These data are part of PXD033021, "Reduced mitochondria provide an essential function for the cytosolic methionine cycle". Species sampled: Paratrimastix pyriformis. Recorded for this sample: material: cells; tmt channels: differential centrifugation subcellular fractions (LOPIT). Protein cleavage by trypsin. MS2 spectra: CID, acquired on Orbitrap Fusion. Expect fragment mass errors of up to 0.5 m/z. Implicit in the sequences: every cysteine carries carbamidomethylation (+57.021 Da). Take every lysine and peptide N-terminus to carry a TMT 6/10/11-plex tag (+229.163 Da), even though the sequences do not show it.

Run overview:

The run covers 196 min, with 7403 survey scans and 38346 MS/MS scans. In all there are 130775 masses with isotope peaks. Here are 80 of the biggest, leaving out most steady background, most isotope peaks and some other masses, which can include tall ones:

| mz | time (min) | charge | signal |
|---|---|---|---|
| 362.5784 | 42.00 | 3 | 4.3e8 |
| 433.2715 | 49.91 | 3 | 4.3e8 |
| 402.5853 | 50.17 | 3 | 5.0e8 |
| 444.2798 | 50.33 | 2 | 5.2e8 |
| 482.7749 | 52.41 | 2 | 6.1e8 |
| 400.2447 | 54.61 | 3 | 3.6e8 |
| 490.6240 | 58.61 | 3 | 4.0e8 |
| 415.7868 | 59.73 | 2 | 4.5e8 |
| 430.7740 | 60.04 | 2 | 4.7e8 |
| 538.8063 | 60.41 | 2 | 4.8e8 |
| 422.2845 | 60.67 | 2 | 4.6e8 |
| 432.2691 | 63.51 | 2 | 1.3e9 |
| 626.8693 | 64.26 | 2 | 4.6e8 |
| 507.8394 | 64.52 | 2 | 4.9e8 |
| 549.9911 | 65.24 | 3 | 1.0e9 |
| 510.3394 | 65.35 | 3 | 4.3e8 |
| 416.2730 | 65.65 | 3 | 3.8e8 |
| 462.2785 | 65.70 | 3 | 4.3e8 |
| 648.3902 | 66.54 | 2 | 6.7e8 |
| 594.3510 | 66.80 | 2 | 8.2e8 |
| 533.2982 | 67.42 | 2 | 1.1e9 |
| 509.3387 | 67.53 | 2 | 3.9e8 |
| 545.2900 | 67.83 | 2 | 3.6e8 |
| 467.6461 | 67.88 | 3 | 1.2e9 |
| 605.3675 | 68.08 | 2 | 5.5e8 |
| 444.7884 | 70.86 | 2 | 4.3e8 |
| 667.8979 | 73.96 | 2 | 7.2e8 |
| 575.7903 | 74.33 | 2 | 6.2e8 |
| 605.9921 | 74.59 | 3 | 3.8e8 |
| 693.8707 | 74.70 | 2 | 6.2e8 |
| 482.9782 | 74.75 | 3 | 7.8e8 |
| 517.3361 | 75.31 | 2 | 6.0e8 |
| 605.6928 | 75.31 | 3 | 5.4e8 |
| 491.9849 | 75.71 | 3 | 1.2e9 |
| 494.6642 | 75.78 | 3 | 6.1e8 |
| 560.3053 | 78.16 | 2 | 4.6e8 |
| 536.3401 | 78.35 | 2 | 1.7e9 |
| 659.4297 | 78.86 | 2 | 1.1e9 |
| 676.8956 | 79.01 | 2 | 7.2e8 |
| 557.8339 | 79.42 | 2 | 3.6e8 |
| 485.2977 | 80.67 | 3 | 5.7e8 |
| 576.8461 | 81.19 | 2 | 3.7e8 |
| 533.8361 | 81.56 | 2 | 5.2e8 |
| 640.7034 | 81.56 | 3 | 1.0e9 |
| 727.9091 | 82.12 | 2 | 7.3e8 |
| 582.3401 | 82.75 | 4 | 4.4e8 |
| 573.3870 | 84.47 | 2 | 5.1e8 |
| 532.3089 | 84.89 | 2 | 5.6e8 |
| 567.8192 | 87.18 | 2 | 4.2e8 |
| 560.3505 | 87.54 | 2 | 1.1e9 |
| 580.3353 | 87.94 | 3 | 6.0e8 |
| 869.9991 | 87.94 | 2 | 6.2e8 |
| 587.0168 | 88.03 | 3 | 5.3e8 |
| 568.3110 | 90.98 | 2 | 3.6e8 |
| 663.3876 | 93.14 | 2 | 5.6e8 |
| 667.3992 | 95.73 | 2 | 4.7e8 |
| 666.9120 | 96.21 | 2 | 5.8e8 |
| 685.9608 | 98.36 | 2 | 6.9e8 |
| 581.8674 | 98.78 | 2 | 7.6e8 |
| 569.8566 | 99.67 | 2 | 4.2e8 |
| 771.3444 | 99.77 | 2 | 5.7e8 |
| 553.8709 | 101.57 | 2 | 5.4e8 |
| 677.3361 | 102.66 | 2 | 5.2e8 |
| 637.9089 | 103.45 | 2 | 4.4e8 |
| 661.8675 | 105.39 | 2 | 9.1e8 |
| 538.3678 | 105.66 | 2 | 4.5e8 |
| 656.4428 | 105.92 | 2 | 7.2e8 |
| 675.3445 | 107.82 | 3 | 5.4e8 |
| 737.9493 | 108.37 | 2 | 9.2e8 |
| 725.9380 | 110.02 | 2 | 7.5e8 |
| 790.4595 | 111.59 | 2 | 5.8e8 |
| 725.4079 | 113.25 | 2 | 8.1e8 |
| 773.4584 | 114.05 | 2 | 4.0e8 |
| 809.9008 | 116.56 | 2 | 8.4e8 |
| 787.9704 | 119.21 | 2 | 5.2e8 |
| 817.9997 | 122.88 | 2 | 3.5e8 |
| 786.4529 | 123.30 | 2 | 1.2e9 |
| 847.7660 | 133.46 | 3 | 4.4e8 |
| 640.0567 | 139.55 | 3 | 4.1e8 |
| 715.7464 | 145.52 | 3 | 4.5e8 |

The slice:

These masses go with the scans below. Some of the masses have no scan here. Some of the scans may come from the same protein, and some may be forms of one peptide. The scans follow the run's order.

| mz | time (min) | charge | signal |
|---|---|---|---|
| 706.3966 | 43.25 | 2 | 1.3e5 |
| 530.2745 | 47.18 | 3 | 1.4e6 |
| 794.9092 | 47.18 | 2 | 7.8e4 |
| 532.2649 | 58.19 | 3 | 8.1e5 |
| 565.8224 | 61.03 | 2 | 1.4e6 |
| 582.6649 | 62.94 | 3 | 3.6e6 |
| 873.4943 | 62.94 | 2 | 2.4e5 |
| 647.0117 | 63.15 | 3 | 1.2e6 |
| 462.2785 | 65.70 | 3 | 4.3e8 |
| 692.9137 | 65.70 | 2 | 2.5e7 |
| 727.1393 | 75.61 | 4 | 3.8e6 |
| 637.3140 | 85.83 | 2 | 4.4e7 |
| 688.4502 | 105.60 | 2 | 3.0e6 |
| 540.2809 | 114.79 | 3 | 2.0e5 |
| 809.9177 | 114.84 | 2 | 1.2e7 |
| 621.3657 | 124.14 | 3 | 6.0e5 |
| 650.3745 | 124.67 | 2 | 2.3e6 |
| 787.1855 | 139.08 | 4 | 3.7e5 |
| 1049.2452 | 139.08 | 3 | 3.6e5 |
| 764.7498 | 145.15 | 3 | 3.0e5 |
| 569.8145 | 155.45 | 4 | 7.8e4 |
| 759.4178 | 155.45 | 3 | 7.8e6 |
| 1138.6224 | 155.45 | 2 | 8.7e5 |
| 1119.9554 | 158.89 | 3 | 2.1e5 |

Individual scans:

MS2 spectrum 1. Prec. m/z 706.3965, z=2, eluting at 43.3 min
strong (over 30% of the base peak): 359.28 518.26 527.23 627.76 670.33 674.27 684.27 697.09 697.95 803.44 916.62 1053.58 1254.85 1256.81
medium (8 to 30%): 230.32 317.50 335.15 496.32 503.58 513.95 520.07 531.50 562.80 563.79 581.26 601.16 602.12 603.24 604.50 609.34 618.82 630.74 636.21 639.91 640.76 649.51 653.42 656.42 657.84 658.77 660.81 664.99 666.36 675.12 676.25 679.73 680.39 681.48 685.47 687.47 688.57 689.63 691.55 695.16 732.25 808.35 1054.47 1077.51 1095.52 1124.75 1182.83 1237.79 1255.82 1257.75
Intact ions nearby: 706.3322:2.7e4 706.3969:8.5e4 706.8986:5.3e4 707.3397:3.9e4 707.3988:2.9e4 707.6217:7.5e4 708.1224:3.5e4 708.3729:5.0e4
Top hit: no peptide assigned

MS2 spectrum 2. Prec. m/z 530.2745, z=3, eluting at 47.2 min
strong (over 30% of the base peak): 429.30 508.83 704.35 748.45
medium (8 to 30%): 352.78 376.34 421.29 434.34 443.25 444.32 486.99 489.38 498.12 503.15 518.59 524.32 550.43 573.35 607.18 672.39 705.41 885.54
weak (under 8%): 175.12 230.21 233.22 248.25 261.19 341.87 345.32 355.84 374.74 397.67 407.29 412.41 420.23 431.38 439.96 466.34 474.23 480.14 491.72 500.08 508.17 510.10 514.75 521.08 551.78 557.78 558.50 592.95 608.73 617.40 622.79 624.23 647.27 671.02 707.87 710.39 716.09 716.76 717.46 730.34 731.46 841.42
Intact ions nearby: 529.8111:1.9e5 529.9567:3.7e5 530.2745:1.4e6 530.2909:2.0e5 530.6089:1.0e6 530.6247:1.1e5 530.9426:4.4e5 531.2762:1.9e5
Top hit: AGECTHPYVVAR, 0.99
From: Uncharacterized protein (PAPYR_10927, A0ABQ8UAN0)
Annotation:
175.12 → y1
345.32 → y3
352.78 → y6++
421.29 → y7++
434.34 → b6-H2O++
443.25 → b6++
491.72 → b7++
524.32 → parent-H2O+++
551.78 → y9++
573.35 → b8++
607.18 → y5
622.79 → b9++
647.27 → b4
672.39 → b10++
704.35 → y6
705.41 → y6 13C
707.87 → b11++
730.34 → b5-H2O
748.45 → b5
841.42 → y7
885.54 → b6

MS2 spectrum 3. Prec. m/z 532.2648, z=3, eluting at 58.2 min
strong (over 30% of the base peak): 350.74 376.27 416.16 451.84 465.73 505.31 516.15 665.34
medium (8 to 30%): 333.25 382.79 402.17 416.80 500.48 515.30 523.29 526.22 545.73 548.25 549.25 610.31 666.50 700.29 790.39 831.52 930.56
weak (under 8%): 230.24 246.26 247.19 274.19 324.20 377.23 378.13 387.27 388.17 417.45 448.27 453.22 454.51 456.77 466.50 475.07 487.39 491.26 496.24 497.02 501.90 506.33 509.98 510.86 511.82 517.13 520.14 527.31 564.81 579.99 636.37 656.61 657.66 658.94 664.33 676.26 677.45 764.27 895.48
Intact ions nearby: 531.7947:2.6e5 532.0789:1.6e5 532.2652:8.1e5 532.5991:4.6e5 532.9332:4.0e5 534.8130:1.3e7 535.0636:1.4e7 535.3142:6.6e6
Top hit: SHMDMVCEK, 0.99
From: Aminoacyl-histidine dipeptidase (PAPYR_5756, A0ABQ8UM35)
Annotation:
333.25 → y3++
350.74 → b4++
376.27 → y1
377.23 → y1 13C
382.79 → y4++
416.16 → b5++
448.27 → y5++
465.73 → b6++
487.39 → y2-H2O
505.31 → y2
506.33 → y2 13C
526.22 → parent-H2O+++
545.73 → b7++
610.31 → b8++
665.34 → y3
666.50 → y3 13C
700.29 → b4
895.48 → y5
930.56 → b6

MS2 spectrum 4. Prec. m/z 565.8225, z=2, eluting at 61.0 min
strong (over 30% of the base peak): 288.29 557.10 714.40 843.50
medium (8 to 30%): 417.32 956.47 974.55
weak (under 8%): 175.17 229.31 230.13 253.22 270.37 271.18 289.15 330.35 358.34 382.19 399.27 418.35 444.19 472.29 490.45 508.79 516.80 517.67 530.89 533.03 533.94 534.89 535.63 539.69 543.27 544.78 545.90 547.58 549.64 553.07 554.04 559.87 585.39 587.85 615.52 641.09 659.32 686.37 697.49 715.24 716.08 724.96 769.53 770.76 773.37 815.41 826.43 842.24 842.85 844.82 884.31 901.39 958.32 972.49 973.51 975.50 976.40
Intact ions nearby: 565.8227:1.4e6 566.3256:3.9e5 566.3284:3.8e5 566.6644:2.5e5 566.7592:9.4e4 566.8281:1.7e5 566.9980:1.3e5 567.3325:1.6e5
Top hit: QNLEELR, 0.99
From: Uncharacterized protein (PAPYR_10927, A0ABQ8UAN0)
Annotation:
175.17 → y1
271.18 → y2-NH3
288.29 → y2
358.34 → b1
399.27 → y3-H2O
417.32 → y3
418.35 → y3 13C
472.29 → b2
557.10 → parent-H2O++
585.39 → b3
659.32 → y5
714.40 → b4
715.24 → b4 13C
773.37 → y6
843.50 → b5
956.47 → b6

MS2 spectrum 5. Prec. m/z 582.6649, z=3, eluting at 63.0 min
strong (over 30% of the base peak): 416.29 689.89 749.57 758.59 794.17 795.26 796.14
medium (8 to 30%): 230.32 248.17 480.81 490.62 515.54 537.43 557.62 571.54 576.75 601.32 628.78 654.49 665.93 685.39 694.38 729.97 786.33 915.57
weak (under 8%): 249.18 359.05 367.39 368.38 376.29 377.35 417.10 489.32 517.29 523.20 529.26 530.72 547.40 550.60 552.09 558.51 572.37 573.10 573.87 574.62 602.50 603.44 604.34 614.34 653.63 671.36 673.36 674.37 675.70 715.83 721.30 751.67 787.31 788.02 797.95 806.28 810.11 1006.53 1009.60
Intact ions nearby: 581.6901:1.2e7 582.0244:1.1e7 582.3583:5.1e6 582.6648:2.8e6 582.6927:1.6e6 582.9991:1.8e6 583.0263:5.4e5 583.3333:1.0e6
Top hit: EKDELQEQIR, 0.95
From: Uncharacterized protein (PAPYR_10927, A0ABQ8UAN0)
Annotation:
416.29 → y3
417.10 → y3 13C
480.81 → b4++
515.54 → y8++
537.43 → b5++
576.75 → parent-H2O+++
601.32 → b6++
665.93 → b7++
673.36 → y5
685.39 → y9-H2O++
694.38 → y9++
729.97 → b8++
786.33 → y6 or b9++
915.57 → y7

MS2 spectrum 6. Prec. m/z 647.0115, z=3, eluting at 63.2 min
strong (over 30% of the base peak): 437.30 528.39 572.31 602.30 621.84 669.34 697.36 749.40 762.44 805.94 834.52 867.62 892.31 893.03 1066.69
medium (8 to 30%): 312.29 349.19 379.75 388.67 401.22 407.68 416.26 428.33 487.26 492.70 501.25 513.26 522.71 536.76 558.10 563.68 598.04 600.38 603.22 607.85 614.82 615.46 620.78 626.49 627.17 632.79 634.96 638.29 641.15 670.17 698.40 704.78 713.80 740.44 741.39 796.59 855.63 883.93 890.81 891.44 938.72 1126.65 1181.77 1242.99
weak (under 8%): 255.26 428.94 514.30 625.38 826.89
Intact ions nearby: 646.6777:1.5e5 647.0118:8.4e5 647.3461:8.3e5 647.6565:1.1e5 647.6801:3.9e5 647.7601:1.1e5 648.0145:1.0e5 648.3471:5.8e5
Top hit: GEADRDQAAVPSALGPR, 0.99
From: Uncharacterized protein (PAPYR_6828, A0ABQ8UJQ8)
Annotation:
255.26 → y2-NH3
312.29 → y3-NH3
379.75 → b5++
416.26 → b2
437.30 → b6++
487.26 → b3
501.25 → b7++
513.26 → y5
536.76 → b8++
572.31 → b9++
600.38 → y6
602.30 → b4
603.22 → b4 13C
621.84 → b10++
641.15 → parent-H2O+++
669.34 → y13++
697.36 → y7
698.40 → y7 13C
713.80 → b12++
740.44 → b5-H2O or b13-H2O++
741.39 → b5-NH3
749.40 → b13++
762.44 → y15++
796.59 → y8
805.94 → b14++
826.89 → y16++
834.52 → b15++
867.62 → y9
938.72 → y10
1066.69 → y11
1181.77 → y12

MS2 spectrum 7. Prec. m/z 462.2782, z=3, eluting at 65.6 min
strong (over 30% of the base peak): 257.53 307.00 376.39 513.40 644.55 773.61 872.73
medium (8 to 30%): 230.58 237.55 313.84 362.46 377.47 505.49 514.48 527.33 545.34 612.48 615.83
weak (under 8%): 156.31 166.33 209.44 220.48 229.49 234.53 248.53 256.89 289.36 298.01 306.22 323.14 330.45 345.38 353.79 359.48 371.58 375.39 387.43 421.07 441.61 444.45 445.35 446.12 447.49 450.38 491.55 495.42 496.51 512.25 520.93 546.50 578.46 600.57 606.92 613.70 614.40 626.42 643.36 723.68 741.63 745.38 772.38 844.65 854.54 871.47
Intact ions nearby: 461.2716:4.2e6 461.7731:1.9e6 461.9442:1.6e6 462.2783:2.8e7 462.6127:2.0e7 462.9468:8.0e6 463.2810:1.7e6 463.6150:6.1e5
Top hit: DVTVEVHK, 0.99
From: Protein ARV (PAPYR_5407, A0ABQ8UI20)
Annotation:
257.53 → y2++
307.00 → y3++
313.84 → b4-H2O++
345.38 → b1
362.46 → y4-H2O++
371.58 → y4++
376.39 → y1
377.47 → y1 13C
387.43 → b5++
421.07 → y5++
444.45 → b2
495.42 → y2-H2O
505.49 → b7++
513.40 → y2
514.48 → y2 13C
520.93 → y7++
527.33 → b3-H2O
545.34 → b3
546.50 → b3 13C
612.48 → y3
644.55 → b4
741.63 → y4
773.61 → b5
872.73 → b6

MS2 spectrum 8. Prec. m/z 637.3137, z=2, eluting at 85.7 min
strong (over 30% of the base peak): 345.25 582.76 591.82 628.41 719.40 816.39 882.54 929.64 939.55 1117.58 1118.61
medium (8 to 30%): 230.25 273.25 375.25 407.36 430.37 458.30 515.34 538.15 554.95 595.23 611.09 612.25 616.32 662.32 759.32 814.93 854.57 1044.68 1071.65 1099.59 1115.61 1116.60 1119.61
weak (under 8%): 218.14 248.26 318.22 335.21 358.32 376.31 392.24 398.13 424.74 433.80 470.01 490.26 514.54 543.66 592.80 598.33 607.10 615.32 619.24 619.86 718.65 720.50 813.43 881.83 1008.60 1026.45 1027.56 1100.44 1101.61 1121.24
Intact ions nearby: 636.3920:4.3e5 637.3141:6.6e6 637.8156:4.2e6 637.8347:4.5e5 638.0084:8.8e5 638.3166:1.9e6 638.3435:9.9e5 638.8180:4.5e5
Top hit: DLGFGYGCR, 0.99
From: phosphoenolpyruvate carboxykinase (GTP) (PAPYR_1883, A0ABQ8UUK3)
Annotation:
318.22 → y2-NH3
335.21 → y2
345.25 → b1
375.25 → y3-NH3
376.31 → y3-NH3 13C
392.24 → y3
430.37 → a2
458.30 → b2
515.34 → b3
538.15 → y4-NH3
595.23 → y5-NH3
612.25 → y5
628.41 → parent-H2O++
662.32 → b4
719.40 → b5
720.50 → b5 13C
759.32 → y6
816.39 → y7
882.54 → b6
929.64 → y8
939.55 → b7
1099.59 → b8
1100.44 → b8 13C

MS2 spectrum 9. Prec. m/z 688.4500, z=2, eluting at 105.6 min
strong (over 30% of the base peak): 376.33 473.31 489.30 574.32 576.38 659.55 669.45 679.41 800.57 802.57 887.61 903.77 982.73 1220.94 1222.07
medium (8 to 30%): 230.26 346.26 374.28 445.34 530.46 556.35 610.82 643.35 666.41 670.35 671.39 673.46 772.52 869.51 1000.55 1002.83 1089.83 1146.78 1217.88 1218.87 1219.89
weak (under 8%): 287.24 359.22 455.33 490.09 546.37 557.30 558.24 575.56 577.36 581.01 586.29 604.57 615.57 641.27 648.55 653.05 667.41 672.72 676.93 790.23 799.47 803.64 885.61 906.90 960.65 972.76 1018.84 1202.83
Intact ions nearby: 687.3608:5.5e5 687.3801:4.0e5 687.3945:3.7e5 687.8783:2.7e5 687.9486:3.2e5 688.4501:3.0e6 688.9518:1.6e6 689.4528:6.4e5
Top hit: GSVTILSIK, 0.99
From: DNA polymerase (PAPYR_2300, A0ABQ8UT51)
Annotation:
287.24 → b1
346.26 → a2
359.22 → y1-NH3
374.28 → b2
376.33 → y1
445.34 → a3
455.33 → b3-H2O
473.31 → b3
489.30 → y2
546.37 → a4
556.35 → b4-H2O
557.30 → b4-H2O 13C
574.32 → b4
576.38 → y3
577.36 → y3 13C
669.45 → b5-H2O
670.35 → b5-H2O 13C
679.41 → parent-H2O++
772.52 → a6
800.57 → b6
802.57 → y5
803.64 → y5 13C
869.51 → b7-H2O
885.61 → y6-H2O
887.61 → b7
903.77 → y6
972.76 → a8
982.73 → b8-H2O
1000.55 → b8
1002.83 → y7
1089.83 → y8

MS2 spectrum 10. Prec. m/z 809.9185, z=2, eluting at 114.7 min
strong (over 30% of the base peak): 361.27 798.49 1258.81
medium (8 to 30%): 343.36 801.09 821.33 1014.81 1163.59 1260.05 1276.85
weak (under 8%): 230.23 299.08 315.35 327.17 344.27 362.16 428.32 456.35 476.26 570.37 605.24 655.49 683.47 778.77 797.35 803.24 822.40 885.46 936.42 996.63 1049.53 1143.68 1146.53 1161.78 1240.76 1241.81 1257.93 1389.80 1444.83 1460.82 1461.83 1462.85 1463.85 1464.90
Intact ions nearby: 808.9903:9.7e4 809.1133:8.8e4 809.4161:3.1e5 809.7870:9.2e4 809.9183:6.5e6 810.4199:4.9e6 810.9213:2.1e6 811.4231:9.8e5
Top hit: LINIDSEEDWR, 0.99
From: Aminoacyl-histidine dipeptidase (PAPYR_5756, A0ABQ8UM35)
Annotation:
315.35 → a1
343.36 → b1
361.27 → y2
362.16 → y2 13C
456.35 → b2
476.26 → y3
570.37 → b3
605.24 → y4
655.49 → a4
683.47 → b4
798.49 → b5
801.09 → parent-H2O++
821.33 → y6
822.40 → y6 13C
885.46 → b6
936.42 → y7
996.63 → b7-H2O
1014.81 → b7
1049.53 → y8
1143.68 → b8
1146.53 → y9-NH3
1163.59 → y9
1240.76 → b9-H2O
1241.81 → b9-NH3
1258.81 → b9
1276.85 → y10
1444.83 → b10

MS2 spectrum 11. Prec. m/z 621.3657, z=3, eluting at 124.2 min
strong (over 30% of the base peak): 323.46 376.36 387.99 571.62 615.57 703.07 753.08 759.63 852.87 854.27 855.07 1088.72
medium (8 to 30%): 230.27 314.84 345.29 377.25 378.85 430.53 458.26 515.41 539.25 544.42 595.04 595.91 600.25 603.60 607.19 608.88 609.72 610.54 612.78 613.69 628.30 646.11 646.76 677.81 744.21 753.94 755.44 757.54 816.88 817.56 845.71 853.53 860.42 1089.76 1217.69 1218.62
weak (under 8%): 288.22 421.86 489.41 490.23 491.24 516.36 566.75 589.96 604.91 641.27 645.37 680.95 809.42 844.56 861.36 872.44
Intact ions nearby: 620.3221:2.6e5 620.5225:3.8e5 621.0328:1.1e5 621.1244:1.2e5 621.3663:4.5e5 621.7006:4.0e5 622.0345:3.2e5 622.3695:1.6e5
Top hit: DIIGMTLDEIRK, 0.99
From: Protein ARV (PAPYR_5407, A0ABQ8UI20)
Annotation:
323.46 → y3++
345.29 → b1
376.36 → y1
377.25 → y1 13C
387.99 → y4++
421.86 → b6-H2O++
458.26 → b2
515.41 → y2-NH3
516.36 → y2-NH3 13C
571.62 → b3
615.57 → parent-H2O+++
645.37 → y3
646.76 → y9++
703.07 → y10++
744.21 → b11++
757.54 → y4-NH3
759.63 → b5 or y11++
860.42 → b6
861.36 → b6 13C
1088.72 → b8
1089.76 → b8 13C
1217.69 → b9
1218.62 → b9 13C

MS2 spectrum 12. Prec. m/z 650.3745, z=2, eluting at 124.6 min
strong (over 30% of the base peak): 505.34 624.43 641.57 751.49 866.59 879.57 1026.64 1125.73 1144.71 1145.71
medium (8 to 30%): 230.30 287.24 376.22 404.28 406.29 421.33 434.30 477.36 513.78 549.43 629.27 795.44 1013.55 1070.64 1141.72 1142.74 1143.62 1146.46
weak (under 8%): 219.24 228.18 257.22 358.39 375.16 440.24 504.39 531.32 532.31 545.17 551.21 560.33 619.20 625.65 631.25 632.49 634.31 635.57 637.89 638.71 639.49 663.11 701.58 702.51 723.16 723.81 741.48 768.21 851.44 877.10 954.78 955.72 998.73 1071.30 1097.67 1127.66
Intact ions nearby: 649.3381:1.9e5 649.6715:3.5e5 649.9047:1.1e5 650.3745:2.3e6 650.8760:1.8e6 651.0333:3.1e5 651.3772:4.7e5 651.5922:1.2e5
Top hit: GFAFVQFVR, 0.99
From: RRM domain-containing protein (PAPYR_407, A0ABQ8UXG9)
Annotation:
257.22 → y2-NH3
287.24 → b1
404.28 → y3-NH3
406.29 → a2
421.33 → y3
434.30 → b2
477.36 → a3
505.34 → b3
531.32 → y4-H2O
532.31 → y4-NH3
549.43 → y4
634.31 → b4-H2O
641.57 → parent-H2O++
751.49 → b5
795.44 → y6
866.59 → y7
879.57 → b6
1013.55 → y8
1026.64 → b7
1097.67 → a8
1125.73 → b8

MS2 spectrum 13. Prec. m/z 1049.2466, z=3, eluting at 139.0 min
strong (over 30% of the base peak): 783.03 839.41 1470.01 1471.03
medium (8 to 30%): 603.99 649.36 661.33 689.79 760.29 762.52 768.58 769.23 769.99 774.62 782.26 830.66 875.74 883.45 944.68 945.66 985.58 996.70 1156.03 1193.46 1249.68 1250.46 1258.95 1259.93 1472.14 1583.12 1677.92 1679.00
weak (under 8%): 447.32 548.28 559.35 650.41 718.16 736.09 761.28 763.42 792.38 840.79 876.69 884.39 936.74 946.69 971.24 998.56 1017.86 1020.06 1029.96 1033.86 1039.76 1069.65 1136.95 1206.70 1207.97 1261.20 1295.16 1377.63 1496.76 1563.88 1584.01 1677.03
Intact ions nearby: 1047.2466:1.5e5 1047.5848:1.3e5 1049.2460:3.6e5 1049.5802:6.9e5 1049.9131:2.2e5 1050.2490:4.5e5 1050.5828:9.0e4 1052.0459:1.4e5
Top hit: LSEPINWHNGWLPNPQSALLTTAK, 0.99
From: Aminoacyl-histidine dipeptidase (PAPYR_5756, A0ABQ8UM35)
Annotation:
447.32 → y2
548.28 → y3
559.35 → b3
603.99 → b8++
649.36 → y4
650.41 → y4 13C
661.33 → b9++
689.79 → b10++
762.52 → y5
763.42 → y5 13C
792.38 → y13++
839.41 → b12++
875.74 → y6
876.69 → y6 13C
883.45 → b6
884.39 → b6 13C
944.68 → b14++
1033.86 → y8
1069.65 → b7
1206.70 → b8
1258.95 → y10
1259.93 → y10 13C
1470.01 → y12
1471.03 → y12 13C
1563.88 → b11
1583.12 → y13
1584.01 → y13 13C
1677.03 → b12

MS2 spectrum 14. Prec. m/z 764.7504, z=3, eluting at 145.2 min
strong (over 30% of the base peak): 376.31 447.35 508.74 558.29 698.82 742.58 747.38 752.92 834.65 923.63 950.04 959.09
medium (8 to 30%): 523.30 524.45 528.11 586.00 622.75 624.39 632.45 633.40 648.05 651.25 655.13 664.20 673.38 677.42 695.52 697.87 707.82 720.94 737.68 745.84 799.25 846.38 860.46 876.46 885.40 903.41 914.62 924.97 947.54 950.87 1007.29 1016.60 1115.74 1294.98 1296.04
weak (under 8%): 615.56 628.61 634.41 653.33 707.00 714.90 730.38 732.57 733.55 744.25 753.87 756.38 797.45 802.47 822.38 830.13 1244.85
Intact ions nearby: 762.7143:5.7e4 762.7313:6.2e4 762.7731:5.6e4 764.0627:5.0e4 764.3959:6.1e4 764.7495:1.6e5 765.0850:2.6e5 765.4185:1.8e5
Top hit: M(+15.99)SPDVAGLVETSINWAK, 0.99
From: Aminoacyl-histidine dipeptidase (PAPYR_5756, A0ABQ8UM35)
Annotation:
376.31 → y1
447.35 → y2
508.74 → b8++
558.29 → b9++
622.75 → b10++
633.40 → y3
634.41 → y3 13C
673.38 → b11++
695.52 → y10++
714.90 → y11-H2O++
730.38 → y4-NH3
747.38 → y4
846.38 → b6
860.46 → y5
885.40 → b7-H2O
903.41 → b7
914.62 → b15-H2O++
923.63 → b15++
947.54 → y6
1016.60 → b8
1115.74 → b9
1244.85 → b10

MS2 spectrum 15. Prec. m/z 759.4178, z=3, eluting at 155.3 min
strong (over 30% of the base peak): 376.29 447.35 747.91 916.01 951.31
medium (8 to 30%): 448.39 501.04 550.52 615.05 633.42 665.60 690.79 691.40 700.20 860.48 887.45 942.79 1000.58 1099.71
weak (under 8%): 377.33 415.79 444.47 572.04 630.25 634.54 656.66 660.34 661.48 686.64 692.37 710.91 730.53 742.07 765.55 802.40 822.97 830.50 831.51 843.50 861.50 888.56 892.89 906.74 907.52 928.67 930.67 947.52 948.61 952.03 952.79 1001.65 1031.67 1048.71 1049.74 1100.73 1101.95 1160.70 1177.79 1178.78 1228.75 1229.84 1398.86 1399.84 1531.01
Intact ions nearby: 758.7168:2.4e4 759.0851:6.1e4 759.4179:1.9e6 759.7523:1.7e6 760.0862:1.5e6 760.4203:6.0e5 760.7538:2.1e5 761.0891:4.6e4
Relative to scan 14, this peptide measures about 16.00 Da lighter. Shared peaks include that scan's y1, y2, y3, y5 and y6. Shifted by that mass, divided by the ion's charge: that scan's b6 to 830.50, b7 to 887.45, b8 to 1000.58, b8++ to 501.04, b9 to 1099.71.
Top hit: MSPDVAGLVETSINWAK, 0.99
From: Aminoacyl-histidine dipeptidase (PAPYR_5756, A0ABQ8UM35)
Annotation:
376.29 → y1
377.33 → y1 13C
447.35 → y2
448.39 → y2 13C
501.04 → b8++
550.52 → b9++
615.05 → b10++
633.42 → y3
634.54 → y3 13C
660.34 → b4
661.48 → b4 13C
665.60 → b11++
700.20 → b12-H2O++
730.53 → y4-NH3
765.55 → b13++
830.50 → b6
831.51 → b6 13C
843.50 → y5-NH3
860.48 → y5
861.50 → y5 13C
887.45 → b7
888.56 → b7 13C
947.52 → y6
951.31 → b16++
1000.58 → b8
1001.65 → b8 13C
1048.71 → y7
1049.74 → y7 13C
1099.71 → b9
1100.73 → b9 13C
1160.70 → y8-NH3
1177.79 → y8
1178.78 → y8 13C
1228.75 → b10
1229.84 → b10 13C

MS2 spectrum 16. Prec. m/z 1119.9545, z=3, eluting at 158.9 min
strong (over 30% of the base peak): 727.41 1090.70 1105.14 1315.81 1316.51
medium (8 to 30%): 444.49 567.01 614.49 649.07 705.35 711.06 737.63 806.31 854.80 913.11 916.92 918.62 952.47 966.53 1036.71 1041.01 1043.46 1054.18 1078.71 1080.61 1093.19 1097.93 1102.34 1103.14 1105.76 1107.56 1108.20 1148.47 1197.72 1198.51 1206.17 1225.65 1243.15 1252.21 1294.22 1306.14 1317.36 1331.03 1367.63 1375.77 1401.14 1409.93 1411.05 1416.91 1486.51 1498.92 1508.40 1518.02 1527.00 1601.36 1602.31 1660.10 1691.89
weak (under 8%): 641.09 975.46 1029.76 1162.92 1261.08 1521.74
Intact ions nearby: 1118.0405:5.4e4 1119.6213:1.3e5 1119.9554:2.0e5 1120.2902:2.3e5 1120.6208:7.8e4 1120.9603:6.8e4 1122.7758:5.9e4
Top hit: no reliable match

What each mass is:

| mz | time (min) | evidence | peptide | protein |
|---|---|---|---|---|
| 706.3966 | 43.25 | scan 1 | unassigned | - |
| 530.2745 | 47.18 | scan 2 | AGECTHPYVVAR | Uncharacterized protein (A0ABQ8UAN0) |
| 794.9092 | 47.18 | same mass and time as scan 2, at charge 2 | AGECTHPYVVAR | Uncharacterized protein (A0ABQ8UAN0) |
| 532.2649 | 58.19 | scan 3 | SHMDMVCEK | Aminoacyl-histidine dipeptidase (A0ABQ8UM35) |
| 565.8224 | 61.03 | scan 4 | QNLEELR | Uncharacterized protein (A0ABQ8UAN0) |
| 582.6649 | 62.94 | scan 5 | EKDELQEQIR | Uncharacterized protein (A0ABQ8UAN0) |
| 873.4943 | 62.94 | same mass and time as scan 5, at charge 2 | EKDELQEQIR | Uncharacterized protein (A0ABQ8UAN0) |
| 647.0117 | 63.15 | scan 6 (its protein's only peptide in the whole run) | GEADRDQAAVPSALGPR | Uncharacterized protein (A0ABQ8UJQ8) (rests on one peptide) |
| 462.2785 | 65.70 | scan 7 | DVTVEVHK | Protein ARV (A0ABQ8UI20) |
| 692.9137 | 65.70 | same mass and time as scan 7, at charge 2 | DVTVEVHK | Protein ARV (A0ABQ8UI20) |
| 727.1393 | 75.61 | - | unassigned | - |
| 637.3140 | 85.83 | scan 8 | DLGFGYGCR | phosphoenolpyruvate carboxykinase (GTP) (A0ABQ8UUK3) |
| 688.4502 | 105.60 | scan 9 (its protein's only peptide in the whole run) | GSVTILSIK | DNA polymerase (A0ABQ8UT51) (rests on one peptide) |
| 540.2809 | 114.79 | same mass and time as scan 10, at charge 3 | LINIDSEEDWR | Aminoacyl-histidine dipeptidase (A0ABQ8UM35) |
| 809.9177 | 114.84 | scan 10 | LINIDSEEDWR | Aminoacyl-histidine dipeptidase (A0ABQ8UM35) |
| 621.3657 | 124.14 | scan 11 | DIIGMTLDEIRK | Protein ARV (A0ABQ8UI20) |
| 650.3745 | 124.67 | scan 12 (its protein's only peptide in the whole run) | GFAFVQFVR | RRM domain-containing protein (A0ABQ8UXG9) (rests on one peptide) |
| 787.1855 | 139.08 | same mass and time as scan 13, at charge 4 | LSEPINWHNGWLPNPQSALLTTAK | Aminoacyl-histidine dipeptidase (A0ABQ8UM35) |
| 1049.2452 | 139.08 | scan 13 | LSEPINWHNGWLPNPQSALLTTAK | Aminoacyl-histidine dipeptidase (A0ABQ8UM35) |
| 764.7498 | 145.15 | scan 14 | M(+15.99)SPDVAGLVETSINWAK | Aminoacyl-histidine dipeptidase (A0ABQ8UM35) |
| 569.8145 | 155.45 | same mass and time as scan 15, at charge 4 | MSPDVAGLVETSINWAK | Aminoacyl-histidine dipeptidase (A0ABQ8UM35) |
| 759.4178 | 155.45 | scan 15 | MSPDVAGLVETSINWAK | Aminoacyl-histidine dipeptidase (A0ABQ8UM35) |
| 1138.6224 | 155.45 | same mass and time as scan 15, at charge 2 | MSPDVAGLVETSINWAK | Aminoacyl-histidine dipeptidase (A0ABQ8UM35) |
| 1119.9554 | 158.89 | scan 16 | unassigned | - |

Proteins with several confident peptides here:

- Scans 2, 4 and 5: 3 peptides of Uncharacterized protein (PAPYR_10927, A0ABQ8UAN0). These scans cover residues 140-146, 192-203 and 370-379 of its 521 residues.
- Scans 3, 10, 13, 14 and 15: 4 peptides of Aminoacyl-histidine dipeptidase (PAPYR_5756, A0ABQ8UM35). These scans cover residues 102-110, 192-202, 407-423 and 469-492 of its 563 residues.
- Scans 7 and 11: 2 peptides of Protein ARV (PAPYR_5407, A0ABQ8UI20). These scans cover residues 428-435 and 447-458 of its 508 residues.